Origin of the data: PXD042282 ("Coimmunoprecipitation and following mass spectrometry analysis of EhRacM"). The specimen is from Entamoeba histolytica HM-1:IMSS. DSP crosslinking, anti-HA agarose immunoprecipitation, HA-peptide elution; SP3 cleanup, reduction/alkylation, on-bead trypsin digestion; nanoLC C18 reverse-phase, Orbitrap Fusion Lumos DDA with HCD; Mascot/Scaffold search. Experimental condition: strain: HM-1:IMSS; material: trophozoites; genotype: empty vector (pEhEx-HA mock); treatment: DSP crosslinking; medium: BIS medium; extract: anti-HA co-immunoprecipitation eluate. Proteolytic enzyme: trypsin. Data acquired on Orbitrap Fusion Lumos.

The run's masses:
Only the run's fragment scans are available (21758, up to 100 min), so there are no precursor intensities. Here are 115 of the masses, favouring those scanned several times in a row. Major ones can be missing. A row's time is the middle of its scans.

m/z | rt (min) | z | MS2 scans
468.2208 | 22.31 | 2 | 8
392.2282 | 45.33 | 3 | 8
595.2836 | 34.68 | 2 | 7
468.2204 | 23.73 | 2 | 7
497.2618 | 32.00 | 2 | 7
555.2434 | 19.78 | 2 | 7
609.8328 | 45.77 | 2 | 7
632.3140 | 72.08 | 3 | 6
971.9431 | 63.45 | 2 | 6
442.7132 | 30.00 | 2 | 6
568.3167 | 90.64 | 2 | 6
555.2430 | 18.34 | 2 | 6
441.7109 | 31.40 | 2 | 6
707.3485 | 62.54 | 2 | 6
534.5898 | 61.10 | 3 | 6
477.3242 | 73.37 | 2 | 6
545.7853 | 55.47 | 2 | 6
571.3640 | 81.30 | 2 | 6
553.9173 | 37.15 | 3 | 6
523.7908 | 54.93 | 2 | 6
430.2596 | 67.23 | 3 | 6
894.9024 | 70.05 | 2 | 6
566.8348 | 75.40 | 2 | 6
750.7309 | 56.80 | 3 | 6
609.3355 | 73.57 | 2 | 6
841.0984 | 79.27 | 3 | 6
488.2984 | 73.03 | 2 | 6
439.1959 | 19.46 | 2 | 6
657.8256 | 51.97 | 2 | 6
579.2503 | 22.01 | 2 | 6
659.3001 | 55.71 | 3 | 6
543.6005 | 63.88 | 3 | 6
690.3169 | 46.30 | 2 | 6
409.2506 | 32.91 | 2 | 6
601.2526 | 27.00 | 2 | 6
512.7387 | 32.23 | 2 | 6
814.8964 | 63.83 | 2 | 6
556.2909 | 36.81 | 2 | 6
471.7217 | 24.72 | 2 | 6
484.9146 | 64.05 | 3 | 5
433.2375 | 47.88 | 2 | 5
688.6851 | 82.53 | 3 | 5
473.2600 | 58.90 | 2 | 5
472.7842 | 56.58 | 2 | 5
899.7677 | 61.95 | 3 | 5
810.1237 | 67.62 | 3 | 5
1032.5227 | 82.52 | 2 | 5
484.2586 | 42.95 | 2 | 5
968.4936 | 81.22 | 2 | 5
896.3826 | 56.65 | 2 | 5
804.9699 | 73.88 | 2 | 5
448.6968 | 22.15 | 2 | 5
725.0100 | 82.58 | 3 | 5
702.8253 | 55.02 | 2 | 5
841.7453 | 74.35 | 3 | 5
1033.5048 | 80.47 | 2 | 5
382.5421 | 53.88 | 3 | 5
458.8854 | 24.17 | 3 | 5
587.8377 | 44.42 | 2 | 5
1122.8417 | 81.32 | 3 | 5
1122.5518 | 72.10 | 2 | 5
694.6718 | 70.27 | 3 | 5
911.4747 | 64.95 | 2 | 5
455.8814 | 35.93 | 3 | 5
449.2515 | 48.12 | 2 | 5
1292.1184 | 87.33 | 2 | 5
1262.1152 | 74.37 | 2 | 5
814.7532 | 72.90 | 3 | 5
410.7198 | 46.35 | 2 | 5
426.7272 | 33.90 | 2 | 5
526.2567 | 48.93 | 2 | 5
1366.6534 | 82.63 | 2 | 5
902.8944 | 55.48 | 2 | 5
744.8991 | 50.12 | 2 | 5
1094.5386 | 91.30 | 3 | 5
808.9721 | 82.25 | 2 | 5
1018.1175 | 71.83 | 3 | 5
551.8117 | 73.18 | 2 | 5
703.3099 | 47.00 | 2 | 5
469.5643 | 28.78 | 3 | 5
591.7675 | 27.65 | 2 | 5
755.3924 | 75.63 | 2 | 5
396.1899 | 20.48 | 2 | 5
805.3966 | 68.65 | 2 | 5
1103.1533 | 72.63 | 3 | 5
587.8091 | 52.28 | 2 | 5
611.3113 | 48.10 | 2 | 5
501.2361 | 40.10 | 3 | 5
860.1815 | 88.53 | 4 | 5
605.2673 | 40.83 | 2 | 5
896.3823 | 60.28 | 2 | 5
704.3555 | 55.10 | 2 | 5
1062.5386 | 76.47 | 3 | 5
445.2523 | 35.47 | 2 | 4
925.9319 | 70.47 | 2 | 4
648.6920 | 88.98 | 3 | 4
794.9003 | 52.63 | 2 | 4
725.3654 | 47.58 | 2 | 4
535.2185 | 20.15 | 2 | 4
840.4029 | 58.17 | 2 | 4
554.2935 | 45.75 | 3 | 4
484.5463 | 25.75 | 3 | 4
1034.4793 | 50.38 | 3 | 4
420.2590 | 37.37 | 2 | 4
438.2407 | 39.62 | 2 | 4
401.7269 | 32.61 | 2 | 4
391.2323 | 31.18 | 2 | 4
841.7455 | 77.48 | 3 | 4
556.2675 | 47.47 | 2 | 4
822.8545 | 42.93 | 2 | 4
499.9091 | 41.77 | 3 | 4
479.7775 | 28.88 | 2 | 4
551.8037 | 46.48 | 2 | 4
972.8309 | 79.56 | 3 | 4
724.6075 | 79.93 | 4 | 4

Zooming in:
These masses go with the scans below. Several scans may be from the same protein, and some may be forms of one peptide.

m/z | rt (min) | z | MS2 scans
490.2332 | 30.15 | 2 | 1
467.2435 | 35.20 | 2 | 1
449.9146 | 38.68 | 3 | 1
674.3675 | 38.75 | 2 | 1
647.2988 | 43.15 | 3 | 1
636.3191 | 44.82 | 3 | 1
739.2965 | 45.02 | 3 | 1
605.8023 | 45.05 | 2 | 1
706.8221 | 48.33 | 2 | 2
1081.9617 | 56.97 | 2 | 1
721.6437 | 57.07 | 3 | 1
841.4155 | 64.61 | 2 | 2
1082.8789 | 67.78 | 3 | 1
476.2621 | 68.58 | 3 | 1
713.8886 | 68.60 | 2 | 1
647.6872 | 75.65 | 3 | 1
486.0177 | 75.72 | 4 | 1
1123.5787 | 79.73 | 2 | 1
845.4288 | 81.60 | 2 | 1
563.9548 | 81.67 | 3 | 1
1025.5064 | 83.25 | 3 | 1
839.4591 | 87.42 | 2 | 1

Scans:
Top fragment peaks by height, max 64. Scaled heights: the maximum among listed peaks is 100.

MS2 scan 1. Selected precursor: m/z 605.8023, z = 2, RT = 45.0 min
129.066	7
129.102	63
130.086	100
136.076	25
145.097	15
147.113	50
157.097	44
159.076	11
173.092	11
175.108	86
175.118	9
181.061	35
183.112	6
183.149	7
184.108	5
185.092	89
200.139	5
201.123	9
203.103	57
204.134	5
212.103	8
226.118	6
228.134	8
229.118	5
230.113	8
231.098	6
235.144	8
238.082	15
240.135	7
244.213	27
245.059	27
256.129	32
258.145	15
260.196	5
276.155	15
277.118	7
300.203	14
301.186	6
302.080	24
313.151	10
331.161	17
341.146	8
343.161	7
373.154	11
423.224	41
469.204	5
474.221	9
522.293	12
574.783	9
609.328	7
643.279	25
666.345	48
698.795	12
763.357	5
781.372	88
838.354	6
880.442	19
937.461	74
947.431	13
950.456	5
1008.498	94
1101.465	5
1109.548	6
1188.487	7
Candidate: TTAGVDGSVFEK, very strong
Protein: a variant or close relative of Phosphotransferase (EHI_098290, A0A8U0WP42)
Annotation: 129.066 -> int. AG | 129.102 -> y1-H2O | 130.086 -> y1-NH3 | 145.097 -> int. TA-CO | 147.113 -> y1 | 157.097 -> int. GV | 173.092 -> int. TA | 175.108 -> a2 | 185.092 -> b2-H2O | 203.103 -> b2 | 212.103 -> int. TAG-H2O | 228.134 -> int. AGV | 230.113 -> int. TAG | 256.129 -> b3-H2O | 258.145 -> y2-H2O | 276.155 -> y2 | 277.118 -> int. FE | 313.151 -> b4-H2O | 331.161 -> b4 | 343.161 -> int. AGVD | 423.224 -> y3 | 522.293 -> y4 | 609.328 -> y5 | 666.345 -> y6 | 763.357 -> y7-H2O | 781.372 -> y7 | 880.442 -> y8 | 937.461 -> y9 | 1008.498 -> y10 | 1109.548 -> y11

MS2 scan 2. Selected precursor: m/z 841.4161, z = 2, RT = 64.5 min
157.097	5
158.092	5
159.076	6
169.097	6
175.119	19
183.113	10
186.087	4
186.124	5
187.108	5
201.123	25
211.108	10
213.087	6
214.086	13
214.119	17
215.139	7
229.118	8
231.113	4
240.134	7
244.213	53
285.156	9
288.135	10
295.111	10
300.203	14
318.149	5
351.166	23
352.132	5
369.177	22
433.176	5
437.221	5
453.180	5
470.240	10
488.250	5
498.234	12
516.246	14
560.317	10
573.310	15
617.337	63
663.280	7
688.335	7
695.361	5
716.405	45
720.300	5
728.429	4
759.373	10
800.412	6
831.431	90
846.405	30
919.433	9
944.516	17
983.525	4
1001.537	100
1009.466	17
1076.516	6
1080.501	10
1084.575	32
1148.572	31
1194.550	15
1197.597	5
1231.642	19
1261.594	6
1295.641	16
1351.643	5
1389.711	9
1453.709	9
Candidate: EVGTFM(+15.99)GIDVGGTNLR, very strong
Protein: Phosphotransferase (EHI_098290, A0A8U0WP42)
Annotation: 157.097 -> int. VG | 158.092 -> y1-NH3 | 159.076 -> int. GT | 175.119 -> y1 | 201.123 -> a2 | 211.108 -> b2-H2O | 214.119 -> int. VGG | 229.118 -> b2 | 295.111 -> int. FM(+15.99) | 318.149 -> int. M(+15.99)GI | 352.132 -> int. FM(+15.99)G | 369.177 -> b4-H2O | 433.176 -> int. M(+15.99)GID | 453.180 -> int. GTFM(+15.99) | 516.246 -> b5-H2O | 560.317 -> y5 | 617.337 -> y6 | 663.280 -> b6-H2O | 716.405 -> y7 | 720.300 -> b7-H2O | 831.431 -> y8 | 944.516 -> y9 | 983.525 -> y10-H2O | 1001.537 -> y10 | 1084.575 -> y11-CH4SO | 1148.572 -> y11 | 1231.642 -> y12-CH4SO | 1295.641 -> y12 | 1389.711 -> y14-CH4SO | 1453.709 -> y14

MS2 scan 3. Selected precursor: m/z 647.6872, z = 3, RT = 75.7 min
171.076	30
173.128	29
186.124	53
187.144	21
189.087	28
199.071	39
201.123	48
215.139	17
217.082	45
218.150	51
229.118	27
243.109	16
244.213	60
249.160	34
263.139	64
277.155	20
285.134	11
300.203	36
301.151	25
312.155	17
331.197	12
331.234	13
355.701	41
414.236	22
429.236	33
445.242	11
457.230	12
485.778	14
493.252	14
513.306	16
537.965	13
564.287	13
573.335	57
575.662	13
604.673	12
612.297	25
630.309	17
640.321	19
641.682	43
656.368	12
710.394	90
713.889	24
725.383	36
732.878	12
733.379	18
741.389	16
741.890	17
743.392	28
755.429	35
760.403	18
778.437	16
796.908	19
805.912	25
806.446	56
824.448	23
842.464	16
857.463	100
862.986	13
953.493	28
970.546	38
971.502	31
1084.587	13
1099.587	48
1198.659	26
Candidate: ESIGKDIVEIFHNQLAK, very strong
Protein: Phosphotransferase (EHI_098290, A0A8U0WP42)
Annotation: 186.124 -> int. GK | 189.087 -> a2 | 199.071 -> b2-H2O | 201.123 -> y2-NH3 | 217.082 -> b2 | 218.150 -> y2 | 229.118 -> int. DI | 243.109 -> int. NQ | 285.134 -> int. FH | 301.151 -> int. GKD | 312.155 -> b3-H2O | 331.234 -> y3 | 355.701 -> y6++ | 429.236 -> y7++ | 457.230 -> int. DIVE | 485.778 -> y8++ | 493.252 -> int. HNQL | 537.965 -> y14+++ | 573.335 -> y5 | 575.662 -> y15+++ | 604.673 -> y16+++ | 612.297 -> b6-H2O | 630.309 -> b6 | 641.682 -> p-H2O+++ | 656.368 -> y11++ | 710.394 -> y6 | 713.889 -> y12++ | 725.383 -> b7-H2O | 732.878 -> b13-H2O++ | 733.379 -> b13-H2O++ iso1 | 741.890 -> b13++ | 743.392 -> b7 | 796.908 -> b14-H2O++ | 805.912 -> b14++ | 806.446 -> y14++ | 824.448 -> b8-H2O | 842.464 -> b8 | 857.463 -> y7 | 862.986 -> y15++ | 953.493 -> b9-H2O | 970.546 -> y8 | 971.502 -> b9 | 1084.587 -> b10 | 1099.587 -> y9 | 1198.659 -> y10
Further peaks fit a co-eluting peptide: TIAQQIAETQVALMNPSK [z=3] - 215.139 -> b2 | 331.197 -> y3 | 414.236 -> b4 | 445.242 -> y4 | 760.403 -> y7

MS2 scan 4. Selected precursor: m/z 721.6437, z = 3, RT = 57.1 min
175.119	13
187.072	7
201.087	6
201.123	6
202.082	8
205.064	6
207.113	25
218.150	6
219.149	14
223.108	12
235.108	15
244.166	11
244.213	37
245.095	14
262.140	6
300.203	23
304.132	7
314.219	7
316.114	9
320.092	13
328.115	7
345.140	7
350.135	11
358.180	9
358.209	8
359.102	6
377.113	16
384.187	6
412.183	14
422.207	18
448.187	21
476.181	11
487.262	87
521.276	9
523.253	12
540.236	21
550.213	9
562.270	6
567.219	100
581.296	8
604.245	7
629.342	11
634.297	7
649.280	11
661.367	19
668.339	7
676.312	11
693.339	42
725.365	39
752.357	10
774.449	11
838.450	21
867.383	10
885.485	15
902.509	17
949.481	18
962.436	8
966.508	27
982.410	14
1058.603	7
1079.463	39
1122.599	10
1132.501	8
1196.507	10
Candidate: YADAEVFSNSPDDTQFNDK, very strong
Protein: Phosphotransferase (EHI_098290, A0A8U0WP42)
Annotation: 207.113 -> a2 | 235.108 -> b2 | 262.140 -> y2 | 350.135 -> b3 | 523.253 -> y4 | 540.236 -> y9++ | 550.213 -> b5 | 649.280 -> b6 | 752.357 -> y6 | 867.383 -> y7 | 982.410 -> y8 | 1079.463 -> y9

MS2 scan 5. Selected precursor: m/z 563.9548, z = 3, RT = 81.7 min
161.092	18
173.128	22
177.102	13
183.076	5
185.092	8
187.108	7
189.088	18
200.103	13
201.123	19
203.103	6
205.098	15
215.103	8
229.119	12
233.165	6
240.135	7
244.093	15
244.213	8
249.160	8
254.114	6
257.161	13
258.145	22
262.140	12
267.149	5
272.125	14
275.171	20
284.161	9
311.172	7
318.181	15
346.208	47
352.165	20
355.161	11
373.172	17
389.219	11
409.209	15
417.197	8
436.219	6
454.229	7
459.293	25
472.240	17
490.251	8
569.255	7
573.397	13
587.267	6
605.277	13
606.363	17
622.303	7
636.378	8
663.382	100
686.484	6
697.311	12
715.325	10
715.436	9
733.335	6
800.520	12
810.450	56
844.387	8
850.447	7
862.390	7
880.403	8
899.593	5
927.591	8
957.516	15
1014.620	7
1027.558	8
Candidate: TSTTVDQFFGFIAQK, very strong
Protein: Phosphotransferase (EHI_098290, A0A8U0WP42)
Annotation: 161.092 -> a2 | 173.128 -> int. TV-CO | 177.102 -> int. FG-CO | 185.092 -> int. TT-H2O | 187.108 -> int. VD-CO | 189.088 -> b2 | 200.103 -> int. AQ | 201.123 -> int. TV | 203.103 -> int. TT | 205.098 -> int. FG | 215.103 -> int. VD | 244.093 -> int. DQ | 257.161 -> y2-H2O | 258.145 -> y2-NH3 | 262.140 -> a3 | 272.125 -> b3-H2O | 275.171 -> y2 | 318.181 -> int. GFI | 346.208 -> y3 | 352.165 -> int. FFG | 373.172 -> b4-H2O | 389.219 -> int. GFIA | 417.197 -> int. TTVD | 459.293 -> y4 | 472.240 -> b5-H2O | 490.251 -> b5 | 587.267 -> b6-H2O | 605.277 -> b6 | 606.363 -> y5 | 663.382 -> y6 | 715.325 -> b7-H2O | 733.335 -> b7 | 810.450 -> y7 | 862.390 -> b8-H2O | 880.403 -> b8 | 957.516 -> y8
Further peaks fit a co-eluting peptide: LDVNIISLIK [z=2] - 229.119 -> b2 | 573.397 -> y5 | 686.484 -> y6 | 800.520 -> y7 | 899.593 -> y8 | 1014.620 -> y9

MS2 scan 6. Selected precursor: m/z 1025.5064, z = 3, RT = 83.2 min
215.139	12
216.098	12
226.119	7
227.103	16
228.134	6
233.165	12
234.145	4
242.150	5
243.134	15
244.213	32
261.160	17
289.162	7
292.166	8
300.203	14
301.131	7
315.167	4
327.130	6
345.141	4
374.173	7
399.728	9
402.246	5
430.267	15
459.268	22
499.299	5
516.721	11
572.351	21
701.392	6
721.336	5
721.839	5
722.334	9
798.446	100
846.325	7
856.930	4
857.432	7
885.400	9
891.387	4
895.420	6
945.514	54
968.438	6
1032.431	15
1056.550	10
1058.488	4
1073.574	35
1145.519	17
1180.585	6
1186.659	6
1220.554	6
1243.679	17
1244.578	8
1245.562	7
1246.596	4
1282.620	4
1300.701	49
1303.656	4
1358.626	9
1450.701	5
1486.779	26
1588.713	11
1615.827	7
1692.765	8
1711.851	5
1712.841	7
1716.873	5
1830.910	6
Candidate: SVYKEDYM(+15.99)IVNTEWGGLQFPELGLNR, very strong
Protein: Phosphotransferase (EHI_098290, A0A8U0WP42)
Annotation: 215.139 -> int. EL-CO | 216.098 -> int. NT | 227.103 -> int. PE | 228.134 -> int. LN | 242.150 -> int. LQ | 243.134 -> int. EL | 289.162 -> y2 | 292.166 -> int. YK | 301.131 -> int. WGG | 315.167 -> int. VNT | 327.130 -> int. NTE-H2O | 345.141 -> int. NTE | 374.173 -> int. FPE | 399.728 -> y7++ | 402.246 -> y3 | 459.268 -> y4 | 516.721 -> b8++ | 572.351 -> y5 | 701.392 -> y6 | 721.336 -> b12-H2O++ | 721.839 -> b12-H2O++ iso1 | 722.334 -> b6 | 798.446 -> y7 | 885.400 -> b7 | 945.514 -> y8 | 968.438 -> b8-CH4SO | 1032.431 -> b8 | 1056.550 -> y9-NH3 | 1073.574 -> y9 | 1145.519 -> b9 | 1180.585 -> b10-CH4SO | 1186.659 -> y10 | 1243.679 -> y11 | 1244.578 -> b10 | 1300.701 -> y12 | 1358.626 -> b11 | 1450.701 -> b25++ | 1486.779 -> y13 | 1588.713 -> b13 | 1615.827 -> y14 | 1716.873 -> y15 | 1830.910 -> y16

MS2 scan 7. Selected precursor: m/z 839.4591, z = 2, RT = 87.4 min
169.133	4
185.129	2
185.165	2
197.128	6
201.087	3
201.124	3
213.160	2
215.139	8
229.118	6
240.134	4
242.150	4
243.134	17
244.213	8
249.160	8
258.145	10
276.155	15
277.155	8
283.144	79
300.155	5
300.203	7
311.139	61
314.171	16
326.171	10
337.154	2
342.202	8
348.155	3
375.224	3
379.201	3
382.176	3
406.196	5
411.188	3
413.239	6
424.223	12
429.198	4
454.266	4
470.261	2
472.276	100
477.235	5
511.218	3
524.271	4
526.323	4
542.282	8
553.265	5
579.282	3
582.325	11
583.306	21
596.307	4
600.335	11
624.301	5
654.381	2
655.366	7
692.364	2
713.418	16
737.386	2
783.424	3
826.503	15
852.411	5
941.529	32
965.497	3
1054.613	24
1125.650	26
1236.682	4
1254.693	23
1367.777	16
Candidate: FYLEALDLLQPVEK, very strong
Protein: a variant or close relative of Phosphotransferase (EHI_098290, A0A8U0WP42)
Annotation: 169.133 -> int. PV-CO | 185.129 -> int. AL | 197.128 -> int. PV | 201.087 -> int. EA | 201.124 -> int. LD-CO | 215.139 -> int. LE-CO | 229.118 -> int. LD | 242.150 -> int. LQ | 243.134 -> int. LE | 249.160 -> int. YL-CO | 258.145 -> y2-H2O | 276.155 -> y2 | 277.155 -> int. YL | 283.144 -> a2 | 300.155 -> int. ALD | 311.139 -> b2 | 314.171 -> int. LEA | 326.171 -> int. PVE | 342.202 -> int. LDL | 375.224 -> y3 | 406.196 -> int. YLE | 413.239 -> int. ALDL | 424.223 -> b3 | 429.198 -> int. EALD | 454.266 -> y4-H2O | 470.261 -> int. DLLQ | 472.276 -> y4 | 477.235 -> int. YLEA | 553.265 -> b4 | 582.325 -> y5-H2O | 583.306 -> y5-NH3 | 596.307 -> a5 | 600.335 -> y5 | 624.301 -> b5 | 713.418 -> y6 | 737.386 -> b6 | 826.503 -> y7 | 852.411 -> b7 | 941.529 -> y8 | 965.497 -> b8 | 1054.613 -> y9 | 1125.650 -> y10 | 1236.682 -> y11-H2O | 1254.693 -> y11 | 1367.777 -> y12

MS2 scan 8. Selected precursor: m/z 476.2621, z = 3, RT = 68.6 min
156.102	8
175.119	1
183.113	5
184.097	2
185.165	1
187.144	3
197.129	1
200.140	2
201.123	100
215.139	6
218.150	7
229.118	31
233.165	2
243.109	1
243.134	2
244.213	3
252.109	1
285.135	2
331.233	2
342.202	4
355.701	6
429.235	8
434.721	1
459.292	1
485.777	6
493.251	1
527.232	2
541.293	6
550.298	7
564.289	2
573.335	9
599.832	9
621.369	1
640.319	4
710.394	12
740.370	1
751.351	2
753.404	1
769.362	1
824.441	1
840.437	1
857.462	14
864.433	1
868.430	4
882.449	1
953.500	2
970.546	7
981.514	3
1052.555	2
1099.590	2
Compared with scan 3, this peptide measures about 514.28 Da lighter. The peaks in common include scan 3's y5, y6, y6++, y7, y7++, y8, y8++ and y9. Shifted by that mass: that scan's b7 to 229.118 (b2 here).
Candidate: DIVEIFHNQLAK, very strong
Protein: Phosphotransferase (EHI_098290, A0A8U0WP42)
Annotation: 200.140 -> y2-H2O | 201.123 -> a2 | 215.139 -> int. EI-CO | 218.150 -> y2 | 229.118 -> b2 | 243.109 -> int. NQ | 243.134 -> int. EI | 252.109 -> int. HN | 285.135 -> int. FH | 331.233 -> y3 | 342.202 -> int. IVE | 355.701 -> y6++ | 429.235 -> y7++ | 459.292 -> y4 | 485.777 -> y8++ | 493.251 -> int. HNQL | 527.232 -> int. FHNQ | 541.293 -> y9-H2O++ | 550.298 -> y9++ | 573.335 -> y5 | 599.832 -> y10++ | 710.394 -> y6 | 840.437 -> y7-NH3 | 857.462 -> y7 | 970.546 -> y8 | 1099.590 -> y9

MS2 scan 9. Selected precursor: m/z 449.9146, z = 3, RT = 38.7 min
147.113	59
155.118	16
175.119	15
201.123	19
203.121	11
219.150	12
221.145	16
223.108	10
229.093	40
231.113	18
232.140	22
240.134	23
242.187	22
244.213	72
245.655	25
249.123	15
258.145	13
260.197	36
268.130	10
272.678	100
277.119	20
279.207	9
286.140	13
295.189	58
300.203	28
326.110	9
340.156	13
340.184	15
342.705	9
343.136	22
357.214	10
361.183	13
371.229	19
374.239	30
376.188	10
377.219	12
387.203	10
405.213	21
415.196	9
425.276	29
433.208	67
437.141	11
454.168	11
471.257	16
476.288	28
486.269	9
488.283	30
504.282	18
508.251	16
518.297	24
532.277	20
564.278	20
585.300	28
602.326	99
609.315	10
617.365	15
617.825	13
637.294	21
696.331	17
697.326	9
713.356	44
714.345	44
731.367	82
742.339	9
Candidate: IKEFVENNNLK, very strong
Protein: Phosphotransferase (EHI_098290, A0A8U0WP42)
Annotation: 147.113 -> y1 | 242.187 -> b2 | 260.197 -> y2 | 343.136 -> int. NNN | 357.214 -> y3-NH3 | 371.229 -> b3 | 374.239 -> y3 | 376.188 -> int. EFV | 387.203 -> int. KEF-H2O | 405.213 -> int. KEF | 471.257 -> y4-NH3 | 488.283 -> y4 | 504.282 -> int. KEFV | 518.297 -> b4 | 585.300 -> y5-NH3 | 602.326 -> y5 | 609.315 -> y10-NH3++ | 617.365 -> b5 | 617.825 -> y10++ | 713.356 -> y6-H2O | 714.345 -> y6-NH3 | 731.367 -> y6

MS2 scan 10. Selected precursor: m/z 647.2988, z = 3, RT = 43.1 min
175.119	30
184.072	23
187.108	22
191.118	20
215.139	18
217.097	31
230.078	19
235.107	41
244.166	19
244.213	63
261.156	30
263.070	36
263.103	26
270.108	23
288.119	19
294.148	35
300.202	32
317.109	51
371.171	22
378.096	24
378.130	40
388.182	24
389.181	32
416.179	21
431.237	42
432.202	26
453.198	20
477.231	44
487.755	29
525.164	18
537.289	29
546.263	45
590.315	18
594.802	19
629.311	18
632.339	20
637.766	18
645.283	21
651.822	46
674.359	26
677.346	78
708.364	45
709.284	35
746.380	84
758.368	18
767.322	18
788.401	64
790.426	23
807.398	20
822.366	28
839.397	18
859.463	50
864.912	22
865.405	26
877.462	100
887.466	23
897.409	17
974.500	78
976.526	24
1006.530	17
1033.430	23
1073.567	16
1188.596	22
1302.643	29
Candidate: FDDM(+15.99)INDVSVNKDQQR, very strong
Protein: Phosphotransferase (EHI_098290, A0A8U0WP42)
Annotation: 175.119 -> y1 | 235.107 -> a2 | 263.103 -> b2 | 378.096 -> int. DDM(+15.99) | 378.130 -> b3 | 416.179 -> int. NDVS | 431.237 -> y3 | 487.755 -> y8++ | 525.164 -> b4 | 537.289 -> y9++ | 546.263 -> y4 | 594.802 -> y10++ | 651.822 -> y11++ | 674.359 -> y5 | 708.364 -> y12++ | 788.401 -> y6 | 807.398 -> y14-CH4SO++ | 839.397 -> y14++ | 887.466 -> y7 | 974.500 -> y8 | 1073.567 -> y9 | 1188.596 -> y10 | 1302.643 -> y11
Further peaks fit a co-eluting peptide: EGTFINSGNNIK [z=2] - 288.119 -> b3 | 632.339 -> y6 | 746.380 -> y7 | 859.463 -> y8 | 1006.530 -> y9

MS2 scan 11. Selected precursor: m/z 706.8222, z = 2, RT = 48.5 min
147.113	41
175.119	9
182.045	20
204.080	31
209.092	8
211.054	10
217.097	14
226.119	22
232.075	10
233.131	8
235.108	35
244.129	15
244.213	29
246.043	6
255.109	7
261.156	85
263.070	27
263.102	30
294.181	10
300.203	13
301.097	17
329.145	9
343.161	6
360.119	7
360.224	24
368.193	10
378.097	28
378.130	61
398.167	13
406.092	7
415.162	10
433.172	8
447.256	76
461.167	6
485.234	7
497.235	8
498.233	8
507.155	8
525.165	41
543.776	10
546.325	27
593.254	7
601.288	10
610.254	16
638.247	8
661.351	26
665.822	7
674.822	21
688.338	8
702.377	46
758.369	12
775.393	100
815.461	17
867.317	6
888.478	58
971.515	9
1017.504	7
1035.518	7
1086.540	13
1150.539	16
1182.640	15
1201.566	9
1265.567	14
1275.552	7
Relative to scan 10, this peptide measures about 527.24 Da lighter. Shared peaks include scan 10's b2, b3 and b4. Moved by the same mass: that scan's y5 to 147.113 (y1 here), y6 to 261.156 (y2 here), y7 to 360.224 (y3 here), y8 to 447.256 (y4 here), y9 to 546.325 (y5 here).
Candidate: FDDM(+15.99)INDVSVNK, very strong
Protein: Phosphotransferase (EHI_098290, A0A8U0WP42)
Annotation: 147.113 -> y1 | 235.108 -> a2 | 244.129 -> y2-NH3 | 261.156 -> y2 | 263.070 -> int. DM(+15.99) | 263.102 -> b2 | 329.145 -> int. NDV | 343.161 -> int. IND | 360.119 -> b3-H2O | 360.224 -> y3 | 378.097 -> int. DDM(+15.99) | 378.130 -> b3 | 447.256 -> y4 | 461.167 -> b4-CH4SO | 507.155 -> b4-H2O | 525.165 -> b4 | 546.325 -> y5 | 610.254 -> a5 | 638.247 -> b5 | 661.351 -> y6 | 674.822 -> p-CH4SO++ | 758.369 -> y7-NH3 | 775.393 -> y7 | 867.317 -> b7 | 888.478 -> y8 | 971.515 -> y9-CH4SO | 1017.504 -> y9-H2O | 1035.518 -> y9 | 1086.540 -> y10-CH4SO | 1150.539 -> y10 | 1201.566 -> y11-CH4SO | 1265.567 -> y11

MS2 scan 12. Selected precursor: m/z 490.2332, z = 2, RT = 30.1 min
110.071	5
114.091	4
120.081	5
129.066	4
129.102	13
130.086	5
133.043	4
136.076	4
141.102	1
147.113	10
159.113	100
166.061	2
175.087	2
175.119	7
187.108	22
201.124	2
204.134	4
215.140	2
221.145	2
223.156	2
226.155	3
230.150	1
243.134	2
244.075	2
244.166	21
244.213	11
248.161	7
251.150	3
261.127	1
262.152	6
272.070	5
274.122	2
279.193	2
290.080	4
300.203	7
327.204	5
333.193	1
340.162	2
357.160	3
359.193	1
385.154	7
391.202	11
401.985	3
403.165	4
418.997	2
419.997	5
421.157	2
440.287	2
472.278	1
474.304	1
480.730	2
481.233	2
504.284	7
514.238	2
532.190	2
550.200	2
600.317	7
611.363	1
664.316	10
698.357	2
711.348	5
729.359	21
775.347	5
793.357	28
Candidate: SVEC(+57.02)IM(+15.99)PK, very strong
Protein: Phosphotransferase (EHI_098290, A0A8U0WP42)
Annotation: 129.102 -> y1-H2O | 130.086 -> y1-NH3 | 133.043 -> imm(C(cam)) | 147.113 -> y1 | 159.113 -> a2 | 187.108 -> b2 | 226.155 -> y2-H2O | 244.166 -> y2 | 261.127 -> int. IM(+15.99) | 272.070 -> int. EC(+57.02)-H2O | 274.122 -> int. C(+57.02)I | 290.080 -> int. EC(+57.02) | 327.204 -> y3-CH4SO | 385.154 -> int. EC(+57.02)I-H2O | 391.202 -> y3 | 403.165 -> int. EC(+57.02)I | 421.157 -> int. C(+57.02)IM(+15.99) | 440.287 -> y4-CH4SO | 481.233 -> p-H2O++ | 504.284 -> y4 | 550.200 -> int. EC(+57.02)IM(+15.99) | 600.317 -> y5-CH4SO | 664.316 -> y5 | 729.359 -> y6-CH4SO | 775.347 -> y6-H2O | 793.357 -> y6
Further peaks fit a co-eluting peptide: RNDQIAC(+57.02)HVTVR [z=3] - 175.119 -> y1 | 474.304 -> y4 | 514.238 -> b4 | 611.363 -> y5 | 698.357 -> b6

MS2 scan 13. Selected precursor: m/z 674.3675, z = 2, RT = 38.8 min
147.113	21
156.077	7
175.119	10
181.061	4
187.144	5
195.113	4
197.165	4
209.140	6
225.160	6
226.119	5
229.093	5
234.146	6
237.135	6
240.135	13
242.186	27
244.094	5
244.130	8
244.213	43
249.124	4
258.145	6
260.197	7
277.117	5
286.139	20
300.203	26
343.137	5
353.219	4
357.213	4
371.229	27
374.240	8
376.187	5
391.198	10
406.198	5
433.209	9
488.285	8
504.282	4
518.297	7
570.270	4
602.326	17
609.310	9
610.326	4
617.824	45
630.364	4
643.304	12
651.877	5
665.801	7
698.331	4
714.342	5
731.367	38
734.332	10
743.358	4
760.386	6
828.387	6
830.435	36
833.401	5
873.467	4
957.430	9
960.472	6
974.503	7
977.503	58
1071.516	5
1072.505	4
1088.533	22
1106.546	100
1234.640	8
Same neutral mass as scan 9, at another charge and at about the same time. The peaks in common include scan 9's b4, y1, y2, y3, y4, y5, y6 and y10++.
Candidate: IKEFVENNNLK, very strong
Protein: Phosphotransferase (EHI_098290, A0A8U0WP42)
Annotation: 147.113 -> y1 | 225.160 -> b2-NH3 | 229.093 -> int. NN | 240.135 -> int. KE-H2O | 242.186 -> b2 | 244.094 -> int. EN | 249.124 -> int. EF-CO | 258.145 -> int. KE | 260.197 -> y2 | 277.117 -> int. EF | 343.137 -> int. NNN | 353.219 -> b3-H2O | 357.213 -> y3-NH3 | 371.229 -> b3 | 374.240 -> y3 | 376.187 -> int. EFV | 488.285 -> y4 | 504.282 -> int. KEFV | 518.297 -> b4 | 602.326 -> y5 | 609.310 -> y10-NH3++ | 617.824 -> y10++ | 714.342 -> y6-NH3 | 731.367 -> y6 | 830.435 -> y7 | 960.472 -> y8-NH3 | 974.503 -> b8 | 977.503 -> y8 | 1071.516 -> b9-NH3 | 1088.533 -> b9 | 1106.546 -> y9 | 1234.640 -> y10

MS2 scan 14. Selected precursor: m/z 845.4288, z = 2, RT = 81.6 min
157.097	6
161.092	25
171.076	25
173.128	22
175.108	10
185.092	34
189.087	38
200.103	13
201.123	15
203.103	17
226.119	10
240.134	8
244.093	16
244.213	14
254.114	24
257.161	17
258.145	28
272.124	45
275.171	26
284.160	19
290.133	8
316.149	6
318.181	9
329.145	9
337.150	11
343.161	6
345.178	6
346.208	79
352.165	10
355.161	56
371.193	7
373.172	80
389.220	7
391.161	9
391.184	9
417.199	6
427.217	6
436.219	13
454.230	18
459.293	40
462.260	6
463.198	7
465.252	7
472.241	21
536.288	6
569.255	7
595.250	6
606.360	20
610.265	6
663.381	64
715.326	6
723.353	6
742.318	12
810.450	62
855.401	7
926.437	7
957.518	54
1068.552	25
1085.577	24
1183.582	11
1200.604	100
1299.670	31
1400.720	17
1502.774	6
Same neutral mass as scan 5, in a different charge state and at about the same time. Shared peaks include that scan's b2, y2, y3, y4, y5, y6, y7 and y8.
Candidate: TSTTVDQFFGFIAQK, very strong
Protein: Phosphotransferase (EHI_098290, A0A8U0WP42)
Annotation: 161.092 -> a2 | 171.076 -> b2-H2O | 173.128 -> int. TV-CO | 175.108 -> int. TT-CO | 185.092 -> int. TT-H2O | 189.087 -> b2 | 200.103 -> int. AQ | 201.123 -> int. TV | 203.103 -> int. TT | 244.093 -> int. DQ | 257.161 -> y2-H2O | 258.145 -> y2-NH3 | 272.124 -> b3-H2O | 275.171 -> y2 | 290.133 -> b3 | 316.149 -> int. TVD | 318.181 -> int. GFI | 343.161 -> int. VDQ | 346.208 -> y3 | 352.165 -> int. FFG | 373.172 -> b4-H2O | 389.220 -> int. GFIA | 391.161 -> int. DQF | 391.184 -> b4 | 417.199 -> int. TTVD | 459.293 -> y4 | 465.252 -> int. FGFI | 472.241 -> b5-H2O | 606.360 -> y5 | 663.381 -> y6 | 715.326 -> b7-H2O | 810.450 -> y7 | 957.518 -> y8 | 1068.552 -> y9-NH3 | 1085.577 -> y9 | 1183.582 -> y10-NH3 | 1200.604 -> y10 | 1299.670 -> y11 | 1400.720 -> y12

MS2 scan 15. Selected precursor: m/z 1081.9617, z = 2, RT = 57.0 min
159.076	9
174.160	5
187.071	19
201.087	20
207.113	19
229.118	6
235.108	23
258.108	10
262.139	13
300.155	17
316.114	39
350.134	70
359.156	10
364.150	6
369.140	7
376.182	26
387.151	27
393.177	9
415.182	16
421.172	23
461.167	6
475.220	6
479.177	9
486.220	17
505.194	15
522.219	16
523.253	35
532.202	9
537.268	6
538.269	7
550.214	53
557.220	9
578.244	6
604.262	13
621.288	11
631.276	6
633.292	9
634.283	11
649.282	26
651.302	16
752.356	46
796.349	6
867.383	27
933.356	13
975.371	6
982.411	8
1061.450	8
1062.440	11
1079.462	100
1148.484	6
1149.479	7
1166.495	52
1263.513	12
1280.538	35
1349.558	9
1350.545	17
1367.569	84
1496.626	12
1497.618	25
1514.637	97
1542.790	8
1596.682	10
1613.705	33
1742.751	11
Same neutral mass as scan 4, in a different charge state and at about the same time. Shared peaks include scan 4's b5, b6, y2, y4, y6, y7, y8 and y9.
Candidate: YADAEVFSNSPDDTQFNDK, very strong
Protein: Phosphotransferase (EHI_098290, A0A8U0WP42)
Annotation: 159.076 -> int. AD-CO | 187.071 -> int. AD | 201.087 -> int. AE | 207.113 -> a2 | 229.118 -> int. EV | 235.108 -> b2 | 258.108 -> int. ADA | 262.139 -> y2 | 300.155 -> int. AEV | 316.114 -> int. DAE | 350.134 -> b3 | 359.156 -> y3-NH3 | 376.182 -> y3 | 387.151 -> int. ADAE | 393.177 -> a4 | 415.182 -> int. DAEV | 421.172 -> b4 | 522.219 -> a5 | 523.253 -> y4 | 532.202 -> b5-H2O | 550.214 -> b5 | 557.220 -> int. PDDTQ | 621.288 -> a6 | 631.276 -> b6-H2O | 633.292 -> y5-H2O | 634.283 -> y5-NH3 | 649.282 -> b6 | 752.356 -> y6 | 796.349 -> b7 | 867.383 -> y7 | 982.411 -> y8 | 1061.450 -> y9-H2O | 1062.440 -> y9-NH3 | 1079.462 -> y9 | 1148.484 -> y10-H2O | 1149.479 -> y10-H2O iso1 | 1166.495 -> y10 | 1263.513 -> y11-NH3 | 1280.538 -> y11 | 1349.558 -> y12-H2O | 1350.545 -> y12-NH3 | 1367.569 -> y12 | 1496.626 -> y13-H2O | 1497.618 -> y13-NH3 | 1514.637 -> y13 | 1596.682 -> y14-NH3 | 1613.705 -> y14 | 1742.751 -> y15

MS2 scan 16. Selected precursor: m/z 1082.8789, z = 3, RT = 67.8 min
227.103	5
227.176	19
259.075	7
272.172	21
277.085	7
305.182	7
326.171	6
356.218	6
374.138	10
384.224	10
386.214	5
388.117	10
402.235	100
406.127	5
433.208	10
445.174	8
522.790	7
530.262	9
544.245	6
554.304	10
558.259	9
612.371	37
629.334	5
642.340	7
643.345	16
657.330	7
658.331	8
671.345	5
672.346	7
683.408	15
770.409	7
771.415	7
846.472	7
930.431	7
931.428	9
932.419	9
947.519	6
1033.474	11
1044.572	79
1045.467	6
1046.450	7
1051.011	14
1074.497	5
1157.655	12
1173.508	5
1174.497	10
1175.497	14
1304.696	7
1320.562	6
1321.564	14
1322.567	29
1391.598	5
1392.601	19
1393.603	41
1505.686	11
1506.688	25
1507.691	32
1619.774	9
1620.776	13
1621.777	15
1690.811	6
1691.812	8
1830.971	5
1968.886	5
Candidate: LLEEM(+15.99)ENGLQDKPSTLQM(+15.99)LPTYAPIPTGK, very strong
Protein: Phosphotransferase (EHI_098290, A0A8U0WP42)
Annotation: 227.176 -> b2 | 305.182 -> y3 | 356.218 -> b3 | 384.224 -> y4-H2O | 388.117 -> int. EEM(+15.99)-H2O | 402.235 -> y4 | 406.127 -> int. EEM(+15.99) | 433.208 -> int. PTYA | 522.790 -> y10++ | 530.262 -> int. PTYAP | 612.371 -> y6 | 643.345 -> int. PTYAPI | 683.408 -> y7 | 846.472 -> y8 | 947.519 -> y9 | 1044.572 -> y10 | 1157.655 -> y11 | 1304.696 -> y12 | 1830.971 -> y17

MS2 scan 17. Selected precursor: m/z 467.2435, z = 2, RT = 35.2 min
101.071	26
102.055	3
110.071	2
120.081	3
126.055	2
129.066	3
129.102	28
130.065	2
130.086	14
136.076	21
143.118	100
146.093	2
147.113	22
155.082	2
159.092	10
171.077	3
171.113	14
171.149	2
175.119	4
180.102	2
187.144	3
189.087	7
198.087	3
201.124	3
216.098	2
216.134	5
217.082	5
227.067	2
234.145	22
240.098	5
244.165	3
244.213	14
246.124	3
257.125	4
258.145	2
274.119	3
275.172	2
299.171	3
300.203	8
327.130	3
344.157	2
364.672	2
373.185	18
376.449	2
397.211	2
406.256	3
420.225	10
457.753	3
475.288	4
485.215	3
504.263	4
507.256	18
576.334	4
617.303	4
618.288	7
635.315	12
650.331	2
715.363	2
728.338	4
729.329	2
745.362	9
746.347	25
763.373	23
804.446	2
Candidate: GIQQSWSK, very strong
Protein: Phosphotransferase (EHI_098290, A0A8U0WP42)
Annotation: 101.071 -> imm(Q) | 129.102 -> y1-H2O | 130.086 -> y1-NH3 | 143.118 -> a2 | 147.113 -> y1 | 159.092 -> imm(W) | 171.113 -> b2 | 198.087 -> int. QS-H2O | 216.098 -> int. QS | 216.134 -> y2-H2O | 234.145 -> y2 | 246.124 -> int. SW-CO | 257.125 -> int. QQ | 274.119 -> int. SW | 299.171 -> b3 | 344.157 -> int. QQS | 373.185 -> y6-H2O++ | 420.225 -> y3 | 507.256 -> y4 | 617.303 -> y5-H2O | 618.288 -> y5-NH3 | 635.315 -> y5 | 745.362 -> y6-H2O | 746.347 -> y6-NH3 | 763.373 -> y6

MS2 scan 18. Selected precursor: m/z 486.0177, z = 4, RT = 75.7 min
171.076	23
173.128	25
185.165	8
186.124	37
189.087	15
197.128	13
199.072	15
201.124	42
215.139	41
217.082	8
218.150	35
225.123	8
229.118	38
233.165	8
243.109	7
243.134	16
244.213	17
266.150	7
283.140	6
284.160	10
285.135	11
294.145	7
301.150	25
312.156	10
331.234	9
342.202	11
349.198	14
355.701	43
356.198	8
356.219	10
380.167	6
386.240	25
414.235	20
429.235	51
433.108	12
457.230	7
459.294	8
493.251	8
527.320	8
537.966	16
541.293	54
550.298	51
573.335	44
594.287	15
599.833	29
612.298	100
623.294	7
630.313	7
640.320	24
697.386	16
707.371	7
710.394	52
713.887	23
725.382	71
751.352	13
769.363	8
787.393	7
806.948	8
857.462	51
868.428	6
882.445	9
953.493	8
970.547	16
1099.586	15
Same neutral mass as scan 3, in a different charge state and at about the same time. Recurring here: that scan's y6, y6++, y7, y7++, y8, y9, y12++ and y14+++.
Candidate: ESIGKDIVEIFHNQLAK, very strong
Protein: Phosphotransferase (EHI_098290, A0A8U0WP42)
Annotation: 186.124 -> int. GK | 189.087 -> a2 | 199.072 -> b2-H2O | 201.124 -> y2-NH3 | 215.139 -> int. EI-CO | 217.082 -> b2 | 218.150 -> y2 | 225.123 -> int. EI-H2O | 229.118 -> int. DI | 243.109 -> int. NQ | 243.134 -> int. EI | 285.135 -> int. FH | 301.150 -> int. GKD | 312.156 -> b3-H2O | 331.234 -> y3 | 342.202 -> int. IVE | 355.701 -> y6++ | 380.167 -> int. HNQ | 386.240 -> int. SIGK | 414.235 -> int. IGKD | 429.235 -> y7++ | 457.230 -> int. DIVE | 459.294 -> y4 | 493.251 -> int. HNQL | 537.966 -> y14+++ | 541.293 -> y9-H2O++ | 550.298 -> y9++ | 573.335 -> y5 | 599.833 -> y10++ | 612.298 -> b6-H2O | 630.313 -> b6 | 710.394 -> y6 | 713.887 -> y12++ | 725.382 -> b7-H2O | 857.462 -> y7 | 953.493 -> b9-H2O | 970.547 -> y8 | 1099.586 -> y9

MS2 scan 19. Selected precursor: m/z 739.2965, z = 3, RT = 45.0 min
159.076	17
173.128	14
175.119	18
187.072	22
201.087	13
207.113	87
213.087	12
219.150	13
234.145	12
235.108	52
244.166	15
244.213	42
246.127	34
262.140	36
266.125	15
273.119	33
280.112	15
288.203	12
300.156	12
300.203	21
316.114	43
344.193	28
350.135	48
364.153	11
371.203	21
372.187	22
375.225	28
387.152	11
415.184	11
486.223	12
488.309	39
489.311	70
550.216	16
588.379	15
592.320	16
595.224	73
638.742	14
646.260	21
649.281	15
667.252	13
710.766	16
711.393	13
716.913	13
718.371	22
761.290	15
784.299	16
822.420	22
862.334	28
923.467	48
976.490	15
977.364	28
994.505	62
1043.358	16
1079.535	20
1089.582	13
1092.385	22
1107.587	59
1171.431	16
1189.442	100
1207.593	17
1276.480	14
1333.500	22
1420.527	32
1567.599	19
Candidate: YADAEVFSGSPDDTDC(+57.02)DHSK, very strong
Protein: a variant or close relative of Phosphotransferase (EHI_098290, A0A8U0WP42)
Annotation: 159.076 -> int. AD-CO | 187.072 -> int. AD | 201.087 -> int. AE | 207.113 -> a2 | 213.087 -> int. PD | 234.145 -> y2 | 235.108 -> b2 | 300.156 -> int. AEV | 316.114 -> int. DAE | 350.135 -> b3 | 371.203 -> y3 | 387.152 -> int. ADAE | 415.184 -> int. DAEV | 550.216 -> b5 | 595.224 -> y10++ | 638.742 -> y11++ | 646.260 -> y5 | 649.281 -> b6 | 667.252 -> y12++ | 710.766 -> y13++ | 761.290 -> y6 | 784.299 -> y14++ | 862.334 -> y7 | 977.364 -> y8 | 1092.385 -> y9 | 1171.431 -> y10-H2O | 1189.442 -> y10 | 1276.480 -> y11 | 1333.500 -> y12 | 1420.527 -> y13 | 1567.599 -> y14

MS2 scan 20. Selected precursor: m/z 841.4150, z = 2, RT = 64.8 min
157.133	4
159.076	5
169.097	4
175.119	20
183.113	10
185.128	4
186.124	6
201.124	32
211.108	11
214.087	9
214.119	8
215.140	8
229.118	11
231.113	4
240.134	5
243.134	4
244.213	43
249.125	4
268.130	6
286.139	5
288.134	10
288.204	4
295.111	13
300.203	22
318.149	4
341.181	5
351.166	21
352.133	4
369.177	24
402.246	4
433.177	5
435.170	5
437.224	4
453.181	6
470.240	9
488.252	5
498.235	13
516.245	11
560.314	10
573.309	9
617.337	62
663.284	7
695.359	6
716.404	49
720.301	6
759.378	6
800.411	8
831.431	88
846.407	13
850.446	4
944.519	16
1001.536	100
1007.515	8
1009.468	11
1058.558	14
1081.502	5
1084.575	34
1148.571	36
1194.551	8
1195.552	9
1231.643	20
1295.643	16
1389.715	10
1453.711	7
The same precursor as scan 2 and at about the same time. Shared peaks include scan 2's y6, y7, y8, y9, y10, y11, y12 and y14.
Candidate: EVGTFM(+15.99)GIDVGGTNLR, very strong
Protein: Phosphotransferase (EHI_098290, A0A8U0WP42)
Annotation: 159.076 -> int. GT | 175.119 -> y1 | 201.124 -> a2 | 211.108 -> b2-H2O | 214.119 -> int. VGG | 229.118 -> b2 | 231.113 -> int. TF-H2O | 249.125 -> int. TF | 268.130 -> b3-H2O | 286.139 -> b3 | 288.204 -> y2 | 295.111 -> int. FM(+15.99) | 318.149 -> int. M(+15.99)GI | 352.133 -> int. FM(+15.99)G | 369.177 -> b4-H2O | 402.246 -> y3 | 433.177 -> int. M(+15.99)GID | 453.181 -> int. GTFM(+15.99) | 516.245 -> b5-H2O | 560.314 -> y5 | 617.337 -> y6 | 663.284 -> b6-H2O | 716.404 -> y7 | 720.301 -> b7-H2O | 831.431 -> y8 | 944.519 -> y9 | 1001.536 -> y10 | 1084.575 -> y11-CH4SO | 1148.571 -> y11 | 1231.643 -> y12-CH4SO | 1295.643 -> y12 | 1389.715 -> y14-CH4SO | 1453.711 -> y14

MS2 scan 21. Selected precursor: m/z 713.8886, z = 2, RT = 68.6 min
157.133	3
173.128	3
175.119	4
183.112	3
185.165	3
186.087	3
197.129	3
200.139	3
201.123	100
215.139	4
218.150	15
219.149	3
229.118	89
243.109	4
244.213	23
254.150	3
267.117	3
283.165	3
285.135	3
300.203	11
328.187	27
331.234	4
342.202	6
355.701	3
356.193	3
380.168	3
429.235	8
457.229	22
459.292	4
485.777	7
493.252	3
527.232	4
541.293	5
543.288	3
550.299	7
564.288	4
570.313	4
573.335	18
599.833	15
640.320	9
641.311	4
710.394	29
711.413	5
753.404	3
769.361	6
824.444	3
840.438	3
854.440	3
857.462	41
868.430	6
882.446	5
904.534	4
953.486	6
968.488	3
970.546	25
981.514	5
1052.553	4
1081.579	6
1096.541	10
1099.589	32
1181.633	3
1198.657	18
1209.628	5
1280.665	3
Same neutral mass as scan 8, in a different charge state and at about the same time. The peaks in common include that scan's y6++, y7, y7++, y8, y8++, y9, y9++ and y10++.
Candidate: DIVEIFHNQLAK, very strong
Protein: Phosphotransferase (EHI_098290, A0A8U0WP42)
Annotation: 200.139 -> y2-H2O | 201.123 -> a2 | 218.150 -> y2 | 229.118 -> b2 | 243.109 -> int. NQ | 285.135 -> int. FH | 328.187 -> b3 | 331.234 -> y3 | 342.202 -> int. IVE | 355.701 -> y6++ | 356.193 -> int. NQL | 380.168 -> int. HNQ | 429.235 -> y7++ | 457.229 -> b4 | 459.292 -> y4 | 485.777 -> y8++ | 493.252 -> int. HNQL | 541.293 -> y9-H2O++ | 550.299 -> y9++ | 570.313 -> b5 | 573.335 -> y5 | 599.833 -> y10++ | 710.394 -> y6 | 840.438 -> y7-NH3 | 854.440 -> b7 | 857.462 -> y7 | 968.488 -> b8 | 970.546 -> y8 | 1081.579 -> y9-H2O | 1096.541 -> b9 | 1099.589 -> y9 | 1181.633 -> y10-NH3 | 1198.657 -> y10 | 1209.628 -> b10 | 1280.665 -> b11

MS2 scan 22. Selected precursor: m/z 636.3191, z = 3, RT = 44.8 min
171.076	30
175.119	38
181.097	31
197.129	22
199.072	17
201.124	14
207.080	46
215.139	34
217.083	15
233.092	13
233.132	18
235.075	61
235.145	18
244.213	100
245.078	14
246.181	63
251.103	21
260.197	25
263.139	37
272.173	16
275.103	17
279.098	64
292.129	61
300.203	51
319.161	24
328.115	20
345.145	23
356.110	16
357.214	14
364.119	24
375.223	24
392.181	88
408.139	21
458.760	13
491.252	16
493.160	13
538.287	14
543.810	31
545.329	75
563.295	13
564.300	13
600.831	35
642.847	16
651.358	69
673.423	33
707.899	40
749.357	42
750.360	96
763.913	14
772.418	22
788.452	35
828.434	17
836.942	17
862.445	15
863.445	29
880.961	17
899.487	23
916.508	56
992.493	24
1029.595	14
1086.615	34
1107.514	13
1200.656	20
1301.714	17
Candidate: M(+15.99)SEELTNGLQDKPSTLK, very strong
Protein: a variant or close relative of Phosphotransferase (EHI_098290, A0A8U0WP42)
Annotation: 171.076 -> b2-CH4SO | 207.080 -> a2 | 235.075 -> b2 | 260.197 -> y2 | 364.119 -> b3 | 458.760 -> y8++ | 493.160 -> b4 | 543.810 -> y10++ | 545.329 -> y5 | 600.831 -> y11++ | 642.847 -> y12-NH3++ | 651.358 -> y12++ | 673.423 -> y6 | 707.899 -> y13++ | 763.913 -> y14-NH3++ | 772.418 -> y14++ | 788.452 -> y7 | 828.434 -> y15-NH3++ | 836.942 -> y15++ | 899.487 -> y8-NH3 | 916.508 -> y8 | 1029.595 -> y9 | 1086.615 -> y10 | 1200.656 -> y11 | 1301.714 -> y12

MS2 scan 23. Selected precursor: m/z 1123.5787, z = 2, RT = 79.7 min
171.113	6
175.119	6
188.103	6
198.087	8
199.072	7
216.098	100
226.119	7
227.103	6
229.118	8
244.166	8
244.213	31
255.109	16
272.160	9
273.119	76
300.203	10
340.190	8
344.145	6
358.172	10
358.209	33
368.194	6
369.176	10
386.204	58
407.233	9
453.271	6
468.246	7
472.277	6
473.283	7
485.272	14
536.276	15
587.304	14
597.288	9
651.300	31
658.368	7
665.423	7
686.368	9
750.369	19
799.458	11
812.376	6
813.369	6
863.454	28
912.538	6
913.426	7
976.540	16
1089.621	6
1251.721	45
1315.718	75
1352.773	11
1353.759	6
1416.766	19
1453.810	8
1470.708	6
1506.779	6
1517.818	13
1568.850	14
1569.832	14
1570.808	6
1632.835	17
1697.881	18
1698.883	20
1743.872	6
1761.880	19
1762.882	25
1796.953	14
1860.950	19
Candidate: NTGIVEDTTPELILVDEM(+15.99)LK, very strong
Protein: a variant or close relative of Phosphotransferase (EHI_098290, A0A8U0WP42)
Annotation: 171.113 -> int. GI | 188.103 -> a2 | 198.087 -> b2-H2O | 199.072 -> b2-NH3 | 216.098 -> b2 | 227.103 -> int. PE | 229.118 -> int. VE | 255.109 -> b3-H2O | 272.160 -> int. TGI | 273.119 -> b3 | 340.190 -> int. PEL | 344.145 -> int. VED | 358.209 -> a4 | 368.194 -> b4-H2O | 369.176 -> b4-NH3 | 386.204 -> b4 | 407.233 -> y3 | 453.271 -> int. PELI | 468.246 -> b5-NH3 | 472.277 -> y4-CH4SO | 485.272 -> b5 | 536.276 -> y4 | 587.304 -> y5-CH4SO | 597.288 -> b6-NH3 | 651.300 -> y5 | 658.368 -> y11++ | 665.423 -> int. PELILV | 686.368 -> y6-CH4SO | 750.369 -> y6 | 799.458 -> y7-CH4SO | 812.376 -> b8-H2O | 813.369 -> b8-NH3 | 863.454 -> y7 | 912.538 -> y8-CH4SO | 913.426 -> b9-H2O | 976.540 -> y8 | 1089.621 -> y9 | 1251.721 -> y11-CH4SO | 1315.718 -> y11 | 1352.773 -> y12-CH4SO | 1416.766 -> y12 | 1453.810 -> y13-CH4SO | 1517.818 -> y13 | 1568.850 -> y14-CH4SO | 1632.835 -> y14 | 1697.881 -> y15-CH4SO | 1698.883 -> y15-CH4SO iso1 | 1743.872 -> y15-H2O | 1761.880 -> y15 | 1762.882 -> y15 iso1 | 1796.953 -> y16-CH4SO | 1860.950 -> y16

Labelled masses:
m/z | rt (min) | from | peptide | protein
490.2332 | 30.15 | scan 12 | SVEC(+57.02)IM(+15.99)PK | Phosphotransferase (A0A8U0WP42)
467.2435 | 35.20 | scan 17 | GIQQSWSK | Phosphotransferase (A0A8U0WP42)
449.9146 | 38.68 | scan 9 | IKEFVENNNLK | Phosphotransferase (A0A8U0WP42)
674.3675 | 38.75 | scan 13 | IKEFVENNNLK | Phosphotransferase (A0A8U0WP42)
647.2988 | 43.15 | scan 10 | FDDM(+15.99)INDVSVNKDQQR | Phosphotransferase (A0A8U0WP42)
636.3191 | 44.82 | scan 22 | M(+15.99)SEELTNGLQDKPSTLK | a variant or close relative of Phosphotransferase (A0A8U0WP42)
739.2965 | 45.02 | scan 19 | YADAEVFSGSPDDTDC(+57.02)DHSK | a variant or close relative of Phosphotransferase (A0A8U0WP42)
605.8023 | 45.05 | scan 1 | TTAGVDGSVFEK | a variant or close relative of Phosphotransferase (A0A8U0WP42)
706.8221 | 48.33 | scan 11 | FDDM(+15.99)INDVSVNK | Phosphotransferase (A0A8U0WP42)
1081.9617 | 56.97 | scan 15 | YADAEVFSNSPDDTQFNDK | Phosphotransferase (A0A8U0WP42)
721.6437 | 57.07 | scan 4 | YADAEVFSNSPDDTQFNDK | Phosphotransferase (A0A8U0WP42)
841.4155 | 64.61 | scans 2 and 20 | EVGTFM(+15.99)GIDVGGTNLR | Phosphotransferase (A0A8U0WP42)
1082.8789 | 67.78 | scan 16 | LLEEM(+15.99)ENGLQDKPSTLQM(+15.99)LPTYAPIPTGK | Phosphotransferase (A0A8U0WP42)
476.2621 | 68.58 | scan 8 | DIVEIFHNQLAK | Phosphotransferase (A0A8U0WP42)
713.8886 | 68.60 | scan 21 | DIVEIFHNQLAK | Phosphotransferase (A0A8U0WP42)
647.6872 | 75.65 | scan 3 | ESIGKDIVEIFHNQLAK | Phosphotransferase (A0A8U0WP42)
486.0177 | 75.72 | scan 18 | ESIGKDIVEIFHNQLAK | Phosphotransferase (A0A8U0WP42)
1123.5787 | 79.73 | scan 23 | NTGIVEDTTPELILVDEM(+15.99)LK | a variant or close relative of Phosphotransferase (A0A8U0WP42)
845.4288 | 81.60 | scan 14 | TSTTVDQFFGFIAQK | Phosphotransferase (A0A8U0WP42)
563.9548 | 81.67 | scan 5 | TSTTVDQFFGFIAQK | Phosphotransferase (A0A8U0WP42)
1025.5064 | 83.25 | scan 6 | SVYKEDYM(+15.99)IVNTEWGGLQFPELGLNR | Phosphotransferase (A0A8U0WP42)
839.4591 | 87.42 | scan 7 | FYLEALDLLQPVEK | a variant or close relative of Phosphotransferase (A0A8U0WP42)

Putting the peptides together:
- Scans 1, 2, 3, 4, 5, 6, 7, 8, 9, 10, 11, 12, 13, 14, 15, 16, 17, 18, 19, 20, 21, 22 and 23: 17 peptides of Phosphotransferase (EHI_098290, A0A8U0WP42) or of its close relatives.